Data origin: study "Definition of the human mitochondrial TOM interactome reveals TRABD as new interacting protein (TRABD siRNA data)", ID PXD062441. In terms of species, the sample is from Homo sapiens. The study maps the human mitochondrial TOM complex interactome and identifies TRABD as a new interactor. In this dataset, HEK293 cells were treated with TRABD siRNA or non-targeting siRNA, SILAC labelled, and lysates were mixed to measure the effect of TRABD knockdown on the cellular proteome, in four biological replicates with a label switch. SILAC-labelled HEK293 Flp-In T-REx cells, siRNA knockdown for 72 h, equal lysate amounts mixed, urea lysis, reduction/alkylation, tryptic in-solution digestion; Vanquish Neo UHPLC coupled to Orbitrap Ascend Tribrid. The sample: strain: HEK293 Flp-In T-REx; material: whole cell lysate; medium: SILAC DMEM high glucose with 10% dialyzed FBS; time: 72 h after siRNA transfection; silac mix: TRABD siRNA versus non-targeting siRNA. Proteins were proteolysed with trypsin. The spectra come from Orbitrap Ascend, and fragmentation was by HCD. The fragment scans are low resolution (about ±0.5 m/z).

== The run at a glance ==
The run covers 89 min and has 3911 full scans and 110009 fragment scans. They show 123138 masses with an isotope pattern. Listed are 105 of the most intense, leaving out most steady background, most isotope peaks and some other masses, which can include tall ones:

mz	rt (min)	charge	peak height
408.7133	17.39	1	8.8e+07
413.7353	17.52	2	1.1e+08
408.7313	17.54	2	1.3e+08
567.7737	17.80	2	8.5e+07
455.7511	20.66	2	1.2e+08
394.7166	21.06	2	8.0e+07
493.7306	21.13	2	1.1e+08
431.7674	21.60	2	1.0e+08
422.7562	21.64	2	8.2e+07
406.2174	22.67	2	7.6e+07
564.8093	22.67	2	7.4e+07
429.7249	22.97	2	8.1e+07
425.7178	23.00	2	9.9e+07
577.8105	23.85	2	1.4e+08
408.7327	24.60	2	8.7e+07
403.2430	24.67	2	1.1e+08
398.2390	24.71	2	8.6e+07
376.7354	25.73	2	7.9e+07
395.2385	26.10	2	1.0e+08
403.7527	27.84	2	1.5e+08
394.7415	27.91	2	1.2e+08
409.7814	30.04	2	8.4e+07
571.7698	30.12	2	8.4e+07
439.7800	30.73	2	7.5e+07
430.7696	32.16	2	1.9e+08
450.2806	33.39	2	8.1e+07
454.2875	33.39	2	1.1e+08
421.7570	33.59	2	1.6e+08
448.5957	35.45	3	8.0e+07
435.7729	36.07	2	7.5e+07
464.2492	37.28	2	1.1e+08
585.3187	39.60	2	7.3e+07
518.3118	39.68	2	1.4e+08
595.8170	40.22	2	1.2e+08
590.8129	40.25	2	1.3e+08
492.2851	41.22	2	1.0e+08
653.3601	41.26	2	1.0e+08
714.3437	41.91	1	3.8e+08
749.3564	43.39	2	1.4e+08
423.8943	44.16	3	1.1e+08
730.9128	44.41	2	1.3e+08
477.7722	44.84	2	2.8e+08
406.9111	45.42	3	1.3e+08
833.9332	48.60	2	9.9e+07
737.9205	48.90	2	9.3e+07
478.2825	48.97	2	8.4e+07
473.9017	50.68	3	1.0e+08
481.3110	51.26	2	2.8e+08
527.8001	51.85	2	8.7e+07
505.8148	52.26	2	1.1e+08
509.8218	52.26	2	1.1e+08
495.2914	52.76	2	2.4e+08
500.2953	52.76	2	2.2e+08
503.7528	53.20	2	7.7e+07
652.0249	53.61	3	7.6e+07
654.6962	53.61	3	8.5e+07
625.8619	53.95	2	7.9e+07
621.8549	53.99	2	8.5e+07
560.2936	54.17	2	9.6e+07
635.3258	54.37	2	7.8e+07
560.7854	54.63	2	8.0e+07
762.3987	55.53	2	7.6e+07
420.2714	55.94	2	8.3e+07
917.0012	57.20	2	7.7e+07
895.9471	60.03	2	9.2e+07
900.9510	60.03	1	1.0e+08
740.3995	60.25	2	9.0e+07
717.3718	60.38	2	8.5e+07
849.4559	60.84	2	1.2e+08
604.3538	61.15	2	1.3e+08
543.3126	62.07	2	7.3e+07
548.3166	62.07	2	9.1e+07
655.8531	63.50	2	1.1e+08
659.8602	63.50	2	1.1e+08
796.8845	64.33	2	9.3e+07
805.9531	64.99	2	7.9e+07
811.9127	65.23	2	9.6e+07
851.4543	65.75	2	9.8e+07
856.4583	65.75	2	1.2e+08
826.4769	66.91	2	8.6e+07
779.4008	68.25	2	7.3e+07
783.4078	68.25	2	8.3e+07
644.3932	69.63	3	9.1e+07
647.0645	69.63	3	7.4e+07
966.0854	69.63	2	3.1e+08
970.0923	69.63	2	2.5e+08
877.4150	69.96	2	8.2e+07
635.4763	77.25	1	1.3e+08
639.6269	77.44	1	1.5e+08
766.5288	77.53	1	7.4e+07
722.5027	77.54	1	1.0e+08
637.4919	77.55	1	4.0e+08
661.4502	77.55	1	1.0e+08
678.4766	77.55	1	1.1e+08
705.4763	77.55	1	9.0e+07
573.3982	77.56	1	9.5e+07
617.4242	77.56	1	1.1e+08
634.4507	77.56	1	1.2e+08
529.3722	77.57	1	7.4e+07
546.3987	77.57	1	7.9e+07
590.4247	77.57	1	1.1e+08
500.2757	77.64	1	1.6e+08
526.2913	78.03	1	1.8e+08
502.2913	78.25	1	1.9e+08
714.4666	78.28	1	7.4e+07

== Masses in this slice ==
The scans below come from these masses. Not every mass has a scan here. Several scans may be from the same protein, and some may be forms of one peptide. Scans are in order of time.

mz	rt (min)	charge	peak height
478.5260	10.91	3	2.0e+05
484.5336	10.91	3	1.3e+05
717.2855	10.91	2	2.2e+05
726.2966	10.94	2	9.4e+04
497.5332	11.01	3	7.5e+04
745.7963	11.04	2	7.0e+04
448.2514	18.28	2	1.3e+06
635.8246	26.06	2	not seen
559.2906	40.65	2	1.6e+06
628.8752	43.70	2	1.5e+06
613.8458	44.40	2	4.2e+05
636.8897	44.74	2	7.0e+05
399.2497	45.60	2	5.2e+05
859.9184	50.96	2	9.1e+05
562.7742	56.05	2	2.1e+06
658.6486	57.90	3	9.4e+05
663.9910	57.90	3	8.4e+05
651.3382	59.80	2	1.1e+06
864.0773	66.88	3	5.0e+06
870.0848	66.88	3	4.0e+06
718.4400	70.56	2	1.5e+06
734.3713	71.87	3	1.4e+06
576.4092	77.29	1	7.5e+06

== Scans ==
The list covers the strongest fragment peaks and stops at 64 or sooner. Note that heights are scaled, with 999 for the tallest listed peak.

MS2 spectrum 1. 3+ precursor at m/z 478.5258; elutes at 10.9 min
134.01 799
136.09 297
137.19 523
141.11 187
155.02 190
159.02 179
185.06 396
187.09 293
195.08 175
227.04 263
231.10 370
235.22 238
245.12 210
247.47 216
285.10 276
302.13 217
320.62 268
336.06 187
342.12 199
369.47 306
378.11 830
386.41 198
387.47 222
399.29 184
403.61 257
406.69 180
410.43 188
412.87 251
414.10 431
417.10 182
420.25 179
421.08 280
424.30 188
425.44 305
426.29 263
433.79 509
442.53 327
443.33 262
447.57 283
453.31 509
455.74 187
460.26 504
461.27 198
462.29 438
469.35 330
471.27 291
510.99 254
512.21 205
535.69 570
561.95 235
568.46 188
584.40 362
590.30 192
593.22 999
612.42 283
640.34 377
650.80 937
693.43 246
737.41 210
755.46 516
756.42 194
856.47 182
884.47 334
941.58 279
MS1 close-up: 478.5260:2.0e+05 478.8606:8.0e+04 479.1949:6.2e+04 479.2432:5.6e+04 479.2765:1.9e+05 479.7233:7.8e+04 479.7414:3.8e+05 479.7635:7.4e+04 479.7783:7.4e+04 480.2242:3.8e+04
Assignments: 134.01: y1 | 285.10: b2 | 414.10: b3 | 640.34: b5 | 320.62: b5++ | 755.46: b6 | 378.11: b6++ | 884.47: b7 | 442.53: b7++ | 941.58: b8 | 471.27: b8++ | 535.69: b9++ | 593.22: b10++ | 650.80: b11++ | 584.40: b10-H2O++ | 756.42: b6 isotope
Peptide: KREPEDEGEDDD
Chance of being right: 99%
Alternatives: none in contention
From: Acidic leucine-rich nuclear phosphoprotein 32 family member A (ANP32A, P39687)

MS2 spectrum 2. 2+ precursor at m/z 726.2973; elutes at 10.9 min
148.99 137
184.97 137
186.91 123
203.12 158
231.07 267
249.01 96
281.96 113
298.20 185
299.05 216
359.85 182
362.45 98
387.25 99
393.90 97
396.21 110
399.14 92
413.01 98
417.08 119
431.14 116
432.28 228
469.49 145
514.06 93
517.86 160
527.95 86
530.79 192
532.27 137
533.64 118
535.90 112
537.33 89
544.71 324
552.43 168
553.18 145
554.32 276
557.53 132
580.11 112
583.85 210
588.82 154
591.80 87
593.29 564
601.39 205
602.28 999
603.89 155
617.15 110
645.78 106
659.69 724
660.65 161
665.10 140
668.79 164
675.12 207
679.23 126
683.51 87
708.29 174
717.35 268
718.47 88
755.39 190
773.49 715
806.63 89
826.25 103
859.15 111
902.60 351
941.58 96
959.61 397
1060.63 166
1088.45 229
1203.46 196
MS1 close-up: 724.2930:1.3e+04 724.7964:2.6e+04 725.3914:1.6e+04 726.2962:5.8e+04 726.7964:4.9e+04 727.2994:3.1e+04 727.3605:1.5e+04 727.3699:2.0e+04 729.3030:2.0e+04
Relative to scan 1, this peptide measures about 18.02 Da heavier. Moved by the same mass, divided by the ion's charge: scan 1's b3 to 432.28, b6 to 773.49, b7 to 902.60, b8 to 959.61, b9++ to 544.71.
Assignments: 249.01: y2 | 679.23: y6 | 432.28: b3 | 773.49: b6 | 902.60: b7 | 959.61: b8 | 1088.45: b9 | 544.71: b9++ | 1203.46: b10 | 602.28: b10++ | 659.69: b11++ | 231.07: y2-H2O | 532.27: y5-H2O | 755.39: b6-H2O | 941.58: b8-H2O | 717.35: precursor-H2O++
Peptide: K[Label:13C(6)15N(2)]R[Label:13C(6)15N(4)]EPEDEGEDDD
Chance of being right: 99%
Alternatives: none in contention
From: Acidic leucine-rich nuclear phosphoprotein 32 family member A (ANP32A, P39687)

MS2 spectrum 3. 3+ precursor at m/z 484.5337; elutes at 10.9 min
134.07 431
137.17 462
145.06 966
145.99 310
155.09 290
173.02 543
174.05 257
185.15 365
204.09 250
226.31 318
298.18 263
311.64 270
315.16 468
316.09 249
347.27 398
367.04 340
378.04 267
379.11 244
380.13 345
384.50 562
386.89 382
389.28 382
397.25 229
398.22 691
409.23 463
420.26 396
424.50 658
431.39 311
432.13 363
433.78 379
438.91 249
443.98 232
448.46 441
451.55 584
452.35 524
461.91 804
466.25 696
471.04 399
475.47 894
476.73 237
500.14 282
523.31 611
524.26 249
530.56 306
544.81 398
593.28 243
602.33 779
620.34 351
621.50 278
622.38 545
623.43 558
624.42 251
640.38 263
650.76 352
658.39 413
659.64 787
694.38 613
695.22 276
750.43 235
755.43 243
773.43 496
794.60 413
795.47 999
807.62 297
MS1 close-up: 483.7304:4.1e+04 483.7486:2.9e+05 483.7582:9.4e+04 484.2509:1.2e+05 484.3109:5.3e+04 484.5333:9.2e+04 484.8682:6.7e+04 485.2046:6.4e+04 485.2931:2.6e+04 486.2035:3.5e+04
Same neutral mass as scan 2, in a different charge state and at about the same time. Recurring here: scan 2's b6, b9++ and b10++.
Assignments: 134.07: y1 | 773.43: b6 | 544.81: b9++ | 602.33: b10++ | 640.38: b5-H2O | 755.43: b6-H2O | 593.28: b10-H2O++ | 658.39: b5 or y11++
Peptide: K[Label:13C(6)15N(2)]R[Label:13C(6)15N(4)]EPEDEGEDDD
Chance of being right: 99%
Alternatives: none in contention
From: Acidic leucine-rich nuclear phosphoprotein 32 family member A (ANP32A, P39687)

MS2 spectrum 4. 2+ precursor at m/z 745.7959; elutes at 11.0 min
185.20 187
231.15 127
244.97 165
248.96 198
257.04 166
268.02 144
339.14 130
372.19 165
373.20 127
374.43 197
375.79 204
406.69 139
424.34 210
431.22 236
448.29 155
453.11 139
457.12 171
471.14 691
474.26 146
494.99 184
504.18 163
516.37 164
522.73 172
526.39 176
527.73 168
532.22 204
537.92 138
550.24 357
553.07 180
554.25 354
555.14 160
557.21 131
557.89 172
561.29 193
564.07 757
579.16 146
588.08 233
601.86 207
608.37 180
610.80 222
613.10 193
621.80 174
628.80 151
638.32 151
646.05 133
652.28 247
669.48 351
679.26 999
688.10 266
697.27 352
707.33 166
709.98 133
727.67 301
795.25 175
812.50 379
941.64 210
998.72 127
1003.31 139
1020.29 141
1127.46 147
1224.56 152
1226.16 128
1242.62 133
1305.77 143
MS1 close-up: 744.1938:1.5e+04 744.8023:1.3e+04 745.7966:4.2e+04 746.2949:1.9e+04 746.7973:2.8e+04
Relative to scan 1, the neutral mass is about 57.02 Da heavier. Moved by the same mass: scan 1's b3 to 471.14, b5 to 697.27, b6 to 812.50, b7 to 941.64.
Assignments: 248.96: y2 | 550.24: y5 | 679.26: y6 | 1020.29: y9 | 471.14: b3 | 697.27: b5 | 812.50: b6 | 941.64: b7 | 1127.46: b9 | 1242.62: b10 | 231.15: y2-H2O | 532.22: y5-H2O | 1224.56: b10-H2O | 669.48: a5
Peptide: [Carbamidomethyl]-KREPEDEGEDDD
Chance of being right: 70%
Alternatives: KRE[Carbamidomethyl]PEDEGEDDD 5%; something else 25%
From: Acidic leucine-rich nuclear phosphoprotein 32 family member A (ANP32A, P39687), if the peptide is right

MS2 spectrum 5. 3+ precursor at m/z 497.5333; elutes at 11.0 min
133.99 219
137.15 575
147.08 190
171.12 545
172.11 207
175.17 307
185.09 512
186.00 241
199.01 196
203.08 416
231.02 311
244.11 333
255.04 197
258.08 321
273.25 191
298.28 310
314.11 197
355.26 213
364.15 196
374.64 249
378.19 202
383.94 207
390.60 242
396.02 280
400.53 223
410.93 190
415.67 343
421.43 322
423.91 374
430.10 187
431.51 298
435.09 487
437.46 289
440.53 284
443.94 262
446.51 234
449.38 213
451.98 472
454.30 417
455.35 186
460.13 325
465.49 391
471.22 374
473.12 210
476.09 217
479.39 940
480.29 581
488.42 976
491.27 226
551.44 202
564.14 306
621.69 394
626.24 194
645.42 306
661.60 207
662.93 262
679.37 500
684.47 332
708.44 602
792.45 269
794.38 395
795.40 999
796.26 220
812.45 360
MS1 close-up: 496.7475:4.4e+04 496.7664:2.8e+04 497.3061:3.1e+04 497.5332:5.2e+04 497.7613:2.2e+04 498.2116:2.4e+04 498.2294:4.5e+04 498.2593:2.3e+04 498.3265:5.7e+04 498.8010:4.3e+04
Assignments: 133.99: y1 | 364.15: y3 | 794.38: y7 | 812.45: b6 | 551.44: b4-NH3 | 471.22: b7++ or b3 | 679.37: y6 or b11++
Peptide: [Carbamidomethyl]-KREPEDEGEDDD
Chance of being right: 80%
Alternatives: K[Carbamidomethyl]REPEDEGEDDD 5%; something else 15%
From: Acidic leucine-rich nuclear phosphoprotein 32 family member A (ANP32A, P39687)

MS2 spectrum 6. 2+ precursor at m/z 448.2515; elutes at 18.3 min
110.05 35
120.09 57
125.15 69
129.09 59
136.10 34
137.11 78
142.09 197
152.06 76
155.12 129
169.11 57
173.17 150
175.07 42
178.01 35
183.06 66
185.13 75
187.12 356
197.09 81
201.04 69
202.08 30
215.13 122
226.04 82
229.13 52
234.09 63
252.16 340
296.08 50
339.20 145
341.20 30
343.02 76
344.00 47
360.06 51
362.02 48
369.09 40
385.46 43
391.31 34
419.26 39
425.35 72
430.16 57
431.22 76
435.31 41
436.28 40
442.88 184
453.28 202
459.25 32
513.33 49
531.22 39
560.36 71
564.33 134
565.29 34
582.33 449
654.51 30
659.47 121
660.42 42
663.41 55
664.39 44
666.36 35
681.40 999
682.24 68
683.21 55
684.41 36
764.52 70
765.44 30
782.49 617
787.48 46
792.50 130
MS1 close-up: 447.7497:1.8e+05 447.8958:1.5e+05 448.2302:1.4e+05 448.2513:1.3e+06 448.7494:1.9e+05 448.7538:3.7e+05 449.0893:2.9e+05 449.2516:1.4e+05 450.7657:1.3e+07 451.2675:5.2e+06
Assignments: 155.12: y1 | 252.16: y2 | 339.20: y3 | 453.28: y4 | 582.33: y5 | 681.40: y6 | 782.49: y7 | 215.13: b2 | 137.11: y1-H2O | 435.31: y4-H2O | 564.33: y5-H2O | 663.41: y6-H2O | 197.09: b2-H2O | 187.12: a2 | 682.24: y6 isotope
Peptide: LTVENSPK[Label:13C(6)15N(2)]
Chance of being right: 99%
Alternatives: none in contention
From: Density-regulated protein (DENR, O43583)

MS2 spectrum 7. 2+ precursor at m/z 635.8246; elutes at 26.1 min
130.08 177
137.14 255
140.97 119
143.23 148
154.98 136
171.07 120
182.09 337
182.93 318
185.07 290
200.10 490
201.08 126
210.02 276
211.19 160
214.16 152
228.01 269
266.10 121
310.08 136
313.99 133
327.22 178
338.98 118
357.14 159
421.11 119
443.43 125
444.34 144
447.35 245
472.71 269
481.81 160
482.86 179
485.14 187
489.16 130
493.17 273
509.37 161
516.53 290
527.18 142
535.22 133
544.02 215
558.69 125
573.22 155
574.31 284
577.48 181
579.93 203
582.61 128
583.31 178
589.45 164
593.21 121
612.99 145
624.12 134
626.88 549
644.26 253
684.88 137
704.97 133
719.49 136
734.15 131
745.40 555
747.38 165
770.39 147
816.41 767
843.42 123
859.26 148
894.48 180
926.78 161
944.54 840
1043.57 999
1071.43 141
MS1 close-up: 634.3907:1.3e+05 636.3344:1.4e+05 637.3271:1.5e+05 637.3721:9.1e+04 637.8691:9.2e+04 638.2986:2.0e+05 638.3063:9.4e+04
Assignments: 185.07: y1 | 444.34: y3 | 573.22: y4 | 644.26: y5 | 745.40: y6 | 816.41: y7 | 944.54: y8 | 472.71: y8++ | 1043.57: y9 | 228.01: b2 | 327.22: b3 | 210.02: b2-H2O | 310.08: b3-NH3 | 509.37: b5-NH3 | 200.10: a2 | 626.88: precursor-H2O++
Peptide: QVVQATAEQMR[Label:13C(6)15N(4)]
Chance of being right: 99%
Alternatives: none in contention
From: Ubiquitin-associated protein 2 (UBAP2, Q5T6F2)

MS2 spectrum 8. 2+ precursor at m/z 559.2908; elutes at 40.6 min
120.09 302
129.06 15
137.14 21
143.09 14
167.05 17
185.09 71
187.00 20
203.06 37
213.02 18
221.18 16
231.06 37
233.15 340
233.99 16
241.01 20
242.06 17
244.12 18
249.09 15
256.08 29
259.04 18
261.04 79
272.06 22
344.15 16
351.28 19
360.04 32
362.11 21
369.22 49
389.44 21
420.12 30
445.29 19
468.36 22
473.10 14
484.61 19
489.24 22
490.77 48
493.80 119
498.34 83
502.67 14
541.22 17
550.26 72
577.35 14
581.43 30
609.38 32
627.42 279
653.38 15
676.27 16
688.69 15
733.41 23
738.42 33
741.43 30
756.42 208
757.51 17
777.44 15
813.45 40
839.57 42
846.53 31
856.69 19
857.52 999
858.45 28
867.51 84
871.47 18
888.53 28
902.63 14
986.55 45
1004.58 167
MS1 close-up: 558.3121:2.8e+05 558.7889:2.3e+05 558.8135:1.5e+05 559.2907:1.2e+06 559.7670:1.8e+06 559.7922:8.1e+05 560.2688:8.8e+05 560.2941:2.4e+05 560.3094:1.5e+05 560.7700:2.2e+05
Assignments: 185.09: y1 | 256.08: y2 | 369.22: y3 | 498.34: y4 | 627.42: y5 | 756.42: y6 | 857.52: y7 | 1004.58: y8 | 261.04: b2 | 362.11: b3 | 609.38: y5-H2O | 738.42: y6-H2O | 839.57: y7-H2O | 986.55: y8-H2O | 493.80: y8-H2O++ | 233.15: a2 | 120.09: F immonium | 757.51: y6 isotope | 858.45: y7 isotope
Peptide: LFTEEELAR[Label:13C(6)15N(4)]
Chance of being right: 99%
Alternatives: none in contention
From: Neudesin (NENF, Q9UMX5)

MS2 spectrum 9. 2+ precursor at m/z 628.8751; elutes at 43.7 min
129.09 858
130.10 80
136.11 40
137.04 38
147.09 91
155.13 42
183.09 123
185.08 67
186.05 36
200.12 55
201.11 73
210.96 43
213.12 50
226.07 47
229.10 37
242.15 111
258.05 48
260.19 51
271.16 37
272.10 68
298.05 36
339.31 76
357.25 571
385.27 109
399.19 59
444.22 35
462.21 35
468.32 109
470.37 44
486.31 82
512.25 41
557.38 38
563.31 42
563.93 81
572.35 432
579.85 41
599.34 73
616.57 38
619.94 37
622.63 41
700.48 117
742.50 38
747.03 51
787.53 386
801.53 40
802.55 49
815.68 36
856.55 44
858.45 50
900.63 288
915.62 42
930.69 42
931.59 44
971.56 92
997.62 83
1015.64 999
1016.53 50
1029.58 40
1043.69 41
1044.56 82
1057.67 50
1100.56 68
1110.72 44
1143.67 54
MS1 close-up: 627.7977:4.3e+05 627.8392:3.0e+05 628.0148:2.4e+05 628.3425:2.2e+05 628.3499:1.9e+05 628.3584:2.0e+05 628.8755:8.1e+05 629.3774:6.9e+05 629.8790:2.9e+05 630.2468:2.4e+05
Assignments: 147.09: y1 | 260.19: y2 | 486.31: y4 | 599.34: y5 | 700.48: y6 | 787.53: y7 | 900.63: y8 | 1015.64: y9 | 1143.67: y10 | 572.35: y10++ | 242.15: b2 | 470.37: b4 | 557.38: b5 | 997.62: b9 | 1110.72: b10 | 129.09: y1-H2O | 468.32: y4-H2O | 385.27: y7-H2O++ | 357.25: y3 or b3 | 619.94: precursor-H2O++ | 1016.53: y9 isotope
Peptide: IKDLSTIEPLK
Chance of being right: 50%
Alternatives: LKDISTLEPLK 50%
From: Acidic leucine-rich nuclear phosphoprotein 32 family member A (ANP32A, P39687) (or a close relative)

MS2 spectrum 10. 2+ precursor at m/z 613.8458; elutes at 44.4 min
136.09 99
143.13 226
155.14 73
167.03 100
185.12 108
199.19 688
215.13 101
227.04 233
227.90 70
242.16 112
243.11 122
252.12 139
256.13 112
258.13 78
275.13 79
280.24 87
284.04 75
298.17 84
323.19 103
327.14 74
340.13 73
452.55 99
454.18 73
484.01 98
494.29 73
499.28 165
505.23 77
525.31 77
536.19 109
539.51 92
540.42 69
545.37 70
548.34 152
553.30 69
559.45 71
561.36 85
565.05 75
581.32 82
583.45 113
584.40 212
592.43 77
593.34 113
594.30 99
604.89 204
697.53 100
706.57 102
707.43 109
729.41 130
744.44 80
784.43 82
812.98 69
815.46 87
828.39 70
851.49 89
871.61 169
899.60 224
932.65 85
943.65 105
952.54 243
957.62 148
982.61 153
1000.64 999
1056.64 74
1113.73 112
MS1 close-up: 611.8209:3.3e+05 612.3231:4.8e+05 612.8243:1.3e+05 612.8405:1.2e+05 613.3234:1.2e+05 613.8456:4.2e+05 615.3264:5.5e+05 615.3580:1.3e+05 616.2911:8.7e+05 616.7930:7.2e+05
Assignments: 155.14: y1 | 252.12: y2 | 323.19: y3 | 452.55: y4 | 729.41: y6 | 899.60: y8 | 1000.64: y9 | 1113.73: y10 | 227.04: b2 | 982.61: y9-H2O | 957.62: b9-H2O | 199.19: a2 | 604.89: precursor-H2O++ | 136.09: Y immonium
Peptide: ILTGLNYEAPK[Label:13C(6)15N(2)]
Chance of being right: 99%
Alternatives: none in contention
From: Sterol-4-alpha-carboxylate 3-dehydrogenase, decarboxylating (NSDHL, Q15738)

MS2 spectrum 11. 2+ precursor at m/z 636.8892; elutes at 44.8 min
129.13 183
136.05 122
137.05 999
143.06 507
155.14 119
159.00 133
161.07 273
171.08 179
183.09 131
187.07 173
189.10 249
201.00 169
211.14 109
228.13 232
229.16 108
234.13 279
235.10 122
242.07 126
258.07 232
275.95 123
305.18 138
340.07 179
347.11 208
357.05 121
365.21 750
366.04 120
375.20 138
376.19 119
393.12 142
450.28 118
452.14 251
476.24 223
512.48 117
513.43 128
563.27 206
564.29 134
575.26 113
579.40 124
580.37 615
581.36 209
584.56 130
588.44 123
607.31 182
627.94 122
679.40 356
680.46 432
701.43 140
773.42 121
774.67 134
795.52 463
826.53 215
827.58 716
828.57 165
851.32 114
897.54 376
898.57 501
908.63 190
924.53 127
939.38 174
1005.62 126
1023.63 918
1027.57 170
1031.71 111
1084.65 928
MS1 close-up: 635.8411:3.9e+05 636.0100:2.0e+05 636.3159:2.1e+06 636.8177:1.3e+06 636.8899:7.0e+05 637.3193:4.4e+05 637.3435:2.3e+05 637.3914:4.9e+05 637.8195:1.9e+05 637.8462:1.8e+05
Assignments: 155.14: y1 | 607.31: y5 | 795.52: y7 | 908.63: y8 | 1023.63: y9 | 512.48: y9++ | 580.37: y10++ | 1005.62: b9 | 450.28: a4 | 365.21: y3 or b3 | 627.94: precursor-H2O++
Peptide: IK[Label:13C(6)15N(2)]DLSTIEPLK[Label:13C(6)15N(2)]
Chance of being right: 50%
Alternatives: LK[Label:13C(6)15N(2)]DISTLEPLK[Label:13C(6)15N(2)] 50%
From: Acidic leucine-rich nuclear phosphoprotein 32 family member A (ANP32A, P39687) (or a close relative)

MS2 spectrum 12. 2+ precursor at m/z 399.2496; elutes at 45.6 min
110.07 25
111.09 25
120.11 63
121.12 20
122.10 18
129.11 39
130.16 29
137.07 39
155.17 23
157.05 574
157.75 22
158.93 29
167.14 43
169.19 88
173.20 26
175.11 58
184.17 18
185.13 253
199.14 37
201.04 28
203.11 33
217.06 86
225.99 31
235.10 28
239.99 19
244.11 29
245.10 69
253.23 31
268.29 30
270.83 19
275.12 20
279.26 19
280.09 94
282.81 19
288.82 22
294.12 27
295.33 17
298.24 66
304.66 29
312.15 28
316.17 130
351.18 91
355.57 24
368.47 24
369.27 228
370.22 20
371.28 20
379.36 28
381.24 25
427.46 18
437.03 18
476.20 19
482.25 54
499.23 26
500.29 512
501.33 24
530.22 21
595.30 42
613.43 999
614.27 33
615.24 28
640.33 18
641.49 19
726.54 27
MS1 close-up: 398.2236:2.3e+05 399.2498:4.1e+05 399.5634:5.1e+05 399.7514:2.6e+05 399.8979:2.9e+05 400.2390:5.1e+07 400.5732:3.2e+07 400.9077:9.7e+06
Assignments: 369.27: y3 | 500.29: y4 | 613.43: y5 | 726.54: y6 | 351.18: y3-H2O | 157.05: a2 | 185.13: y1 or b2 | 280.09: b3-H2O or y2-H2O | 370.22: y3 isotope | 501.33: y4 isotope | 614.27: y5 isotope
Peptide: AILMALR[Label:13C(6)15N(4)]
Chance of being right: 99%
Alternatives: none in contention
From: Periodic tryptophan protein 2 homolog (PWP2, Q15269)

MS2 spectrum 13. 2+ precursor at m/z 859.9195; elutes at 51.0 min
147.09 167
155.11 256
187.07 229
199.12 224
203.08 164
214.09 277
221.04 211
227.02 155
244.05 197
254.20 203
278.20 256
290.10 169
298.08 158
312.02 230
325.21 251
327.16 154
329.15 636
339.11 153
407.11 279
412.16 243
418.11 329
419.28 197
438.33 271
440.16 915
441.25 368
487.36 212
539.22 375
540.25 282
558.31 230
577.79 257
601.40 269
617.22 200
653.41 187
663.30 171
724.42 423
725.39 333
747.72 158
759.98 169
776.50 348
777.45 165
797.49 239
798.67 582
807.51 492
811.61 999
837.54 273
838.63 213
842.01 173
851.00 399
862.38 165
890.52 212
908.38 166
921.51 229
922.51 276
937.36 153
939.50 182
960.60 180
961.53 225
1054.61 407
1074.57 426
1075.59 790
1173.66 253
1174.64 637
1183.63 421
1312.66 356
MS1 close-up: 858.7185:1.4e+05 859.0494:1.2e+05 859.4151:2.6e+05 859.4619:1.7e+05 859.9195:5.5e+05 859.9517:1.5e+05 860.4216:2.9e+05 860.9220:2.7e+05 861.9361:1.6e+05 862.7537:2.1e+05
Assignments: 155.11: y1 | 254.20: y2 | 325.21: y3 | 438.33: y4 | 601.40: y5 | 811.61: y7 | 939.50: y8 | 1054.61: y9 | 1183.63: y10 | 1312.66: y11 | 221.04: b2 | 278.20: b3 | 407.11: b4 | 908.38: b8 | 203.08: b2-H2O | 851.00: precursor-H2O++
Peptide: YGGEEEDQPIYLAVK[Label:13C(6)15N(2)]
Chance of being right: 99%
Alternatives: none in contention
From: Neudesin (NENF, Q9UMX5)

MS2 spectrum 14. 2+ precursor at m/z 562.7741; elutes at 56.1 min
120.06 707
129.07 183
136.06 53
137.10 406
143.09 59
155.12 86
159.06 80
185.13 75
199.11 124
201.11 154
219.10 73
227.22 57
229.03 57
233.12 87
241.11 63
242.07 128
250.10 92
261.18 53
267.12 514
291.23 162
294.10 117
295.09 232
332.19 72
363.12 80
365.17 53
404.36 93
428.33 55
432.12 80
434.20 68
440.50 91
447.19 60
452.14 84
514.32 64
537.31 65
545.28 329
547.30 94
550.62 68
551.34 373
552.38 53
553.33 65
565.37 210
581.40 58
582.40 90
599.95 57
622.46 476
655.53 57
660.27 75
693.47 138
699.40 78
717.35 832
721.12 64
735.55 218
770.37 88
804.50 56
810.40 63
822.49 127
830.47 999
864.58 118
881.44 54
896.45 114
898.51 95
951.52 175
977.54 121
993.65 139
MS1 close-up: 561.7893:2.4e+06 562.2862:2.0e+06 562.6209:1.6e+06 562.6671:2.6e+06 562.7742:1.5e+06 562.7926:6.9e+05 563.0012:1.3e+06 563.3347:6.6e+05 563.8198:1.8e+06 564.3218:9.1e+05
Assignments: 185.13: y1 | 432.12: y3 | 545.28: y4 | 660.27: y5 | 717.35: y6 | 830.47: y7 | 977.54: y8 | 295.09: b2 | 693.47: b6 | 699.40: y6-H2O | 447.19: b4-H2O | 267.12: a2
Peptide: FFLGDLC[Carbamidomethyl]SR[Label:13C(6)15N(4)]
Chance of being right: 99%
Alternatives: none in contention
From: Sterol-4-alpha-carboxylate 3-dehydrogenase, decarboxylating (NSDHL, Q15738)

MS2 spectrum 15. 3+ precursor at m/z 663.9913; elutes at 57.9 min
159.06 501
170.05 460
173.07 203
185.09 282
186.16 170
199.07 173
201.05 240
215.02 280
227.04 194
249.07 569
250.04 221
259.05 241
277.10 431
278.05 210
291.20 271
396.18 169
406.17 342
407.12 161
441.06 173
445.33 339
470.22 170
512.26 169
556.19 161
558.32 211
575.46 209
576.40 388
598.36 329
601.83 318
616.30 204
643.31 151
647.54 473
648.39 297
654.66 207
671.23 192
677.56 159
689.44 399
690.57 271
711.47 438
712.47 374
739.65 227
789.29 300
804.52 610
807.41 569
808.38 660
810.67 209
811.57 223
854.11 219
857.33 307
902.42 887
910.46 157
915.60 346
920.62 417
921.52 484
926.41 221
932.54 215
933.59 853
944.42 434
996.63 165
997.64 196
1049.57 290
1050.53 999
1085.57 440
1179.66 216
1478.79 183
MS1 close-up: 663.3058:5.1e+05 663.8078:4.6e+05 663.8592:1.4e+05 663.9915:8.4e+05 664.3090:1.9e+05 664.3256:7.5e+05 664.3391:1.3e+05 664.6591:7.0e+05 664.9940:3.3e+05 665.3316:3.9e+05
Assignments: 291.20: y2 | 576.40: y5 | 689.44: y6 | 804.52: y7 | 933.59: y8 | 1478.79: y13 | 789.29: y14++ | 854.11: y15++ | 902.42: y16++ | 512.26: b4 | 857.33: b7 | 944.42: b8 | 926.41: b8-H2O | 558.32: y10-H2O++ or y5-H2O | 159.06: W immonium
Peptide: WPEVDDDSIEDLGEVK[Label:13C(6)15N(2)]K[Label:13C(6)15N(2)]
Chance of being right: 99%
Alternatives: none in contention
From: Density-regulated protein (DENR, O43583)

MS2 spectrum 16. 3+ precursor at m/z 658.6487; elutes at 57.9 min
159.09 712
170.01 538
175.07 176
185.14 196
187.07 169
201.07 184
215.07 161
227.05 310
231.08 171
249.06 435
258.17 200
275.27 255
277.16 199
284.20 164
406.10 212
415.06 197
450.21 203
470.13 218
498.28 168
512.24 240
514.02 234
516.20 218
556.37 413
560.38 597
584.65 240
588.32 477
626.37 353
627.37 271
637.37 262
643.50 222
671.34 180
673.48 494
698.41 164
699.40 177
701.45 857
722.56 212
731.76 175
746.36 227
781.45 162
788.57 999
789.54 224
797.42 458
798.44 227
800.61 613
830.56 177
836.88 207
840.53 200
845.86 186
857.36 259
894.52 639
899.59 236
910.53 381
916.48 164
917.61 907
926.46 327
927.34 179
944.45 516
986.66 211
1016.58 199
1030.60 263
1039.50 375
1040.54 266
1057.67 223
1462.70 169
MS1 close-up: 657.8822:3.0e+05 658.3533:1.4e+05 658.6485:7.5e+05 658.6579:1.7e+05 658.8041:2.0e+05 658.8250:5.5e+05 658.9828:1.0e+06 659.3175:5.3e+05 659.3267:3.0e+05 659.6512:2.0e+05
Against scan 15, the neutral mass is about 16.03 Da lighter. Recurring here: that scan's b4, b7 and b8. Shifted by that mass: scan 15's y2 to 275.27, y5 to 560.38, y6 to 673.48, y7 to 788.57, y8 to 917.61.
Assignments: 275.27: y2 | 560.38: y5 | 673.48: y6 | 788.57: y7 | 917.61: y8 | 1030.60: y9 | 516.20: y9++ | 1462.70: y13 | 731.76: y13++ | 781.45: y14++ | 845.86: y15++ | 894.52: y16++ | 284.20: b2 | 512.24: b4 | 857.36: b7 | 944.45: b8 | 800.61: b14++ | 899.59: y8-H2O | 1039.50: b9-H2O | 450.21: y12+++ or y8-H2O++ | 159.09: W immonium | 789.54: y7 isotope | 1040.54: b9-H2O isotope
Peptide: WPEVDDDSIEDLGEVKK
Chance of being right: 99%
Alternatives: none in contention
From: Density-regulated protein (DENR, O43583)

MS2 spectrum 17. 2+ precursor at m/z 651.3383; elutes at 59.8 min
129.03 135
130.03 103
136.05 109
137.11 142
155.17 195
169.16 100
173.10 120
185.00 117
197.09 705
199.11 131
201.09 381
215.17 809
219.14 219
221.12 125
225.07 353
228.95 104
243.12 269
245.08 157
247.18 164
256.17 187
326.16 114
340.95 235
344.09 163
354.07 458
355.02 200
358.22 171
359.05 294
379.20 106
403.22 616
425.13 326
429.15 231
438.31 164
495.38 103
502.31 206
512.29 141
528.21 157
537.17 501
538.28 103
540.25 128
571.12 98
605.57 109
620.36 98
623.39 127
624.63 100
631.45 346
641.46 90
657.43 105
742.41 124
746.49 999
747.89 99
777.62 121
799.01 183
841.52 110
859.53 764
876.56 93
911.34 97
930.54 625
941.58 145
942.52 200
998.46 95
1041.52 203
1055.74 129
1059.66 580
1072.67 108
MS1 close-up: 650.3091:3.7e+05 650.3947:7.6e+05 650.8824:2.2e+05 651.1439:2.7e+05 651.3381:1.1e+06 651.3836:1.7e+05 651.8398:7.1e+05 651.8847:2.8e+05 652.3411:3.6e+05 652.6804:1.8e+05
Assignments: 155.17: y1 | 256.17: y2 | 403.22: y3 | 502.31: y4 | 631.45: y5 | 746.49: y6 | 859.53: y7 | 930.54: y8 | 1059.66: y9 | 243.12: b2 | 137.11: y1-H2O | 841.52: y7-H2O | 225.07: b2-H2O | 215.17: a2
Peptide: ELEALDEVFTK[Label:13C(6)15N(2)]
Chance of being right: 99%
Alternatives: none in contention
From: Neudesin (NENF, Q9UMX5)

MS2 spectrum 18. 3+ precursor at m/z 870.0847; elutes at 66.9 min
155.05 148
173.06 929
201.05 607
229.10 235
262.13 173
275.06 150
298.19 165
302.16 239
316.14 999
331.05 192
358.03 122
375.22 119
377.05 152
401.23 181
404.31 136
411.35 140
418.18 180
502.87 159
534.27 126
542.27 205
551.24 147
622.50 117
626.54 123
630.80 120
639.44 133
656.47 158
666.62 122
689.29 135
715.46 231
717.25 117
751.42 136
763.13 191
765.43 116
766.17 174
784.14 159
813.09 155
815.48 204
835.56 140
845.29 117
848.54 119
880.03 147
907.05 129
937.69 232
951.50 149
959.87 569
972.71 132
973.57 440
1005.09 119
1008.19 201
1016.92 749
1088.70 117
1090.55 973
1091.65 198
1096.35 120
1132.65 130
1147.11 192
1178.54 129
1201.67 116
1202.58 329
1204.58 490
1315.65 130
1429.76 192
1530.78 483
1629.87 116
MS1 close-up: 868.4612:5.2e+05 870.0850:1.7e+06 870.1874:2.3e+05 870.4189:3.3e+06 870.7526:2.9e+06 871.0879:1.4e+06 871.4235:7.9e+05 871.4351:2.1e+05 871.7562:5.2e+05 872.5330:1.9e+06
Assignments: 155.05: y1 | 302.16: y2 | 401.23: y3 | 973.57: y7 | 1202.58: y9 | 1315.65: y10 | 1429.76: y11 | 715.46: y11++ | 1530.78: y12 | 766.17: y12++ | 1629.87: y13 | 815.48: y13++ | 880.03: y14++ | 959.87: y15++ | 1016.92: y16++ | 1090.55: y17++ | 1147.11: y18++ | 1204.58: y19++ | 201.05: b2 | 316.14: b3 | 1008.19: y16-H2O++ | 298.19: b3-H2O | 173.06: a2
Peptide: SLDLFNC[Carbamidomethyl]EVTNLNDYR[Label:13C(6)15N(4)]ENVFK[Label:13C(6)15N(2)]
Chance of being right: 99%
Alternatives: none in contention
From: Acidic leucine-rich nuclear phosphoprotein 32 family member A (ANP32A, P39687)

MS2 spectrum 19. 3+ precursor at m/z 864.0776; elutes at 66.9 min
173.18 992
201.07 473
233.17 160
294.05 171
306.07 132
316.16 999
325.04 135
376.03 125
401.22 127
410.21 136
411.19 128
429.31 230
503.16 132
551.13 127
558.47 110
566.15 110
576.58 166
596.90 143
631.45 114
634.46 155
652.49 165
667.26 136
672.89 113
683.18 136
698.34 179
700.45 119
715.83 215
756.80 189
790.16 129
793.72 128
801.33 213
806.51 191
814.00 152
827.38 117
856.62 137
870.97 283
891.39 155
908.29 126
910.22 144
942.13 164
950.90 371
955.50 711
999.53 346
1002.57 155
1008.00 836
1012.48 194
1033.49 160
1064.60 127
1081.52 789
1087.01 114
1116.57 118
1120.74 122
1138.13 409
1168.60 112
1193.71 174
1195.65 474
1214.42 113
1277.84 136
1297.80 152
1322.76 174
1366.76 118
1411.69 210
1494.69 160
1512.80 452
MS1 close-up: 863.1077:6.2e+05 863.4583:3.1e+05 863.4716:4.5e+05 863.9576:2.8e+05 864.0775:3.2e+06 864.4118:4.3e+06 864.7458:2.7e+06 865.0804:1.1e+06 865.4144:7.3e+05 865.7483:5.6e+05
Relative to scan 18, this peptide measures about 18.02 Da lighter. Shared peaks include scan 18's b2 and b3. Moved by the same mass, divided by the ion's charge: scan 18's y7 to 955.50, y10 to 1297.80, y11 to 1411.69, y12 to 1512.80, y12++ to 756.80.
Assignments: 294.05: y2 | 955.50: y7 | 1297.80: y10 | 1411.69: y11 | 1512.80: y12 | 756.80: y12++ | 806.51: y13++ | 870.97: y14++ | 950.90: y15++ | 634.46: y15+++ | 1008.00: y16++ | 1081.52: y17++ | 1138.13: y18++ | 1195.65: y19++ | 201.07: b2 | 316.16: b3 | 429.31: b4 | 942.13: y15-H2O++ | 1033.49: b17-H2O++ | 173.18: a2 | 401.22: a4
Peptide: SLDLFNC[Carbamidomethyl]EVTNLNDYRENVFK
Chance of being right: 99%
Alternatives: none in contention
From: Acidic leucine-rich nuclear phosphoprotein 32 family member A (ANP32A, P39687)

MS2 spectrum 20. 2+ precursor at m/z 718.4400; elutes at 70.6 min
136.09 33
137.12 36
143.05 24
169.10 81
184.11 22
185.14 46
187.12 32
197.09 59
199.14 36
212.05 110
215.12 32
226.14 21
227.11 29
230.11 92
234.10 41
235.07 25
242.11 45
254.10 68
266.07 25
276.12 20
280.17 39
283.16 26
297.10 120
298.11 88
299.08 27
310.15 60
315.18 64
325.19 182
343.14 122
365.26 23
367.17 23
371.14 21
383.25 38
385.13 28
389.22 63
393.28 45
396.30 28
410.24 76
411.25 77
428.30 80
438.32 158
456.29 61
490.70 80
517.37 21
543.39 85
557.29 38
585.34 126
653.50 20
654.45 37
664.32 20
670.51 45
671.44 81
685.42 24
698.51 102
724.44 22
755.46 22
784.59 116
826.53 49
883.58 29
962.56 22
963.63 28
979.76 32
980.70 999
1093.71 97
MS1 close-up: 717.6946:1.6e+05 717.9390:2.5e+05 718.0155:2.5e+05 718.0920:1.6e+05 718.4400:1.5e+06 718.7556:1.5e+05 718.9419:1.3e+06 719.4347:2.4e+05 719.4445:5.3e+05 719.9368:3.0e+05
Assignments: 283.16: y2 | 396.30: y3 | 543.39: y4 | 671.44: y5 | 784.59: y6 | 883.58: y7 | 980.70: y8 | 490.70: y8++ | 1093.71: y9 | 230.11: b3 | 343.14: b4 | 456.29: b5 | 137.12: y1-H2O | 653.50: y5-H2O | 963.63: y8-NH3 | 212.05: b3-H2O | 325.19: b4-H2O | 438.32: b5-H2O | 315.18: a4 | 428.30: a5
Peptide: AGTLLPVIQFLQK[Label:13C(6)15N(2)]
Chance of being right: 99%
Alternatives: none in contention
From: Periodic tryptophan protein 2 homolog (PWP2, Q15269)

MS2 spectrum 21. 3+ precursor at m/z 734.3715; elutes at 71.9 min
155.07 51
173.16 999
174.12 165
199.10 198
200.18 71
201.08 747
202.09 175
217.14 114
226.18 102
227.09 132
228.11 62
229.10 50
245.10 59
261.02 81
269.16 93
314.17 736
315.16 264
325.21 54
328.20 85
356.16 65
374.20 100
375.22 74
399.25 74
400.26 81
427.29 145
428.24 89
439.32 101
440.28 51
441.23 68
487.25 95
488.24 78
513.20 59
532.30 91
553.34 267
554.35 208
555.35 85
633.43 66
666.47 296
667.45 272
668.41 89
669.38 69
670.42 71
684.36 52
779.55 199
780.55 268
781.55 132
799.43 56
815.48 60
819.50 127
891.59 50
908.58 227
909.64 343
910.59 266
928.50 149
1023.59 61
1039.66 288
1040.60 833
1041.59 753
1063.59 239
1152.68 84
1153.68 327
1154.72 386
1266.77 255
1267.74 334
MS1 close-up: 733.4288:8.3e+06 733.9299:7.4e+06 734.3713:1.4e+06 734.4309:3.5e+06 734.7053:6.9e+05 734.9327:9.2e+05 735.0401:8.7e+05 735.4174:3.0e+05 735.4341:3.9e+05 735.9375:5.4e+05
Assignments: 532.30: y4 | 633.43: y5 | 819.50: y6 | 1063.59: y8 | 356.16: b3 | 684.36: b6 | 799.43: b7 | 400.26: b7++ | 928.50: b8 | 513.20: b9++ | 201.08: b2-H2O | 666.47: b6-H2O | 328.20: a3 | 441.23: a4
Peptide: AFHITNDEPIPFWTFLSR[Label:13C(6)15N(4)]
Chance of being right: 98%
Alternatives: none in contention
From: Sterol-4-alpha-carboxylate 3-dehydrogenase, decarboxylating (NSDHL, Q15738)

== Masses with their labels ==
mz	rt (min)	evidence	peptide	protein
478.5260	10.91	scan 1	KREPEDEGEDDD	ANP32A
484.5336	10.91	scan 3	K[Label:13C(6)15N(2)]R[Label:13C(6)15N(4)]EPEDEGEDDD	ANP32A
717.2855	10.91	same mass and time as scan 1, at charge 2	KREPEDEGEDDD	ANP32A
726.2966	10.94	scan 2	K[Label:13C(6)15N(2)]R[Label:13C(6)15N(4)]EPEDEGEDDD	ANP32A
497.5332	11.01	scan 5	[Carbamidomethyl]-KREPEDEGEDDD (site uncertain)	ANP32A
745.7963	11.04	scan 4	[Carbamidomethyl]-KREPEDEGEDDD (uncertain)	ANP32A, if the peptide is right
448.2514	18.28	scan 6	LTVENSPK[Label:13C(6)15N(2)]	DENR
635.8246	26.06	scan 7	QVVQATAEQMR[Label:13C(6)15N(4)]	UBAP2
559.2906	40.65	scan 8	LFTEEELAR[Label:13C(6)15N(4)]	NENF
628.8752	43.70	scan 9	IKDLSTIEPLK (I or L uncertain)	ANP32A (or a close relative)
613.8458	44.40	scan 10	ILTGLNYEAPK[Label:13C(6)15N(2)]	NSDHL
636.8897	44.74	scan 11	IK[Label:13C(6)15N(2)]DLSTIEPLK[Label:13C(6)15N(2)] (I or L uncertain)	ANP32A (or a close relative)
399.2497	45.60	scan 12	AILMALR[Label:13C(6)15N(4)]	PWP2
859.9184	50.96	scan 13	YGGEEEDQPIYLAVK[Label:13C(6)15N(2)]	NENF
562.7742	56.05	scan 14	FFLGDLC[Carbamidomethyl]SR[Label:13C(6)15N(4)]	NSDHL
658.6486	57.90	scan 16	WPEVDDDSIEDLGEVKK	DENR
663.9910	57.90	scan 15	WPEVDDDSIEDLGEVK[Label:13C(6)15N(2)]K[Label:13C(6)15N(2)]	DENR
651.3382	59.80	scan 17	ELEALDEVFTK[Label:13C(6)15N(2)]	NENF
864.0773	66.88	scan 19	SLDLFNC[Carbamidomethyl]EVTNLNDYRENVFK	ANP32A
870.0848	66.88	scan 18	SLDLFNC[Carbamidomethyl]EVTNLNDYR[Label:13C(6)15N(4)]ENVFK[Label:13C(6)15N(2)]	ANP32A
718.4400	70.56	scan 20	AGTLLPVIQFLQK[Label:13C(6)15N(2)]	PWP2
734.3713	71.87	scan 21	AFHITNDEPIPFWTFLSR[Label:13C(6)15N(4)]	NSDHL
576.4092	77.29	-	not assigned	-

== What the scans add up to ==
- Scans 1, 2, 3, 5, 9, 11, 18 and 19: 3 peptides of Acidic leucine-rich nuclear phosphoprotein 32 family member A (ANP32A, P39687). These scans cover residues 100-110, 117-137 and 238-249 of its 249 residues. 1 of the peptides could also come from a close relative. Scan 4 may belong here too.
- Scans 6, 15 and 16: 2 peptides of Density-regulated protein (DENR, O43583). These scans cover residues 68-75 and 182-198 of its 198 residues.
- Scans 8, 13 and 17: 3 peptides of Neudesin (NENF, Q9UMX5). These scans cover residues 46-69 and 121-131 of its 172 residues.
- Scans 10, 14 and 21: 3 peptides of Sterol-4-alpha-carboxylate 3-dehydrogenase, decarboxylating (NSDHL, Q15738). These scans cover residues 80-88 and 264-292 of its 373 residues.
- Scans 12 and 20: 2 peptides of Periodic tryptophan protein 2 homolog (PWP2, Q15269). These scans cover residues 762-768 and 838-850 of its 919 residues.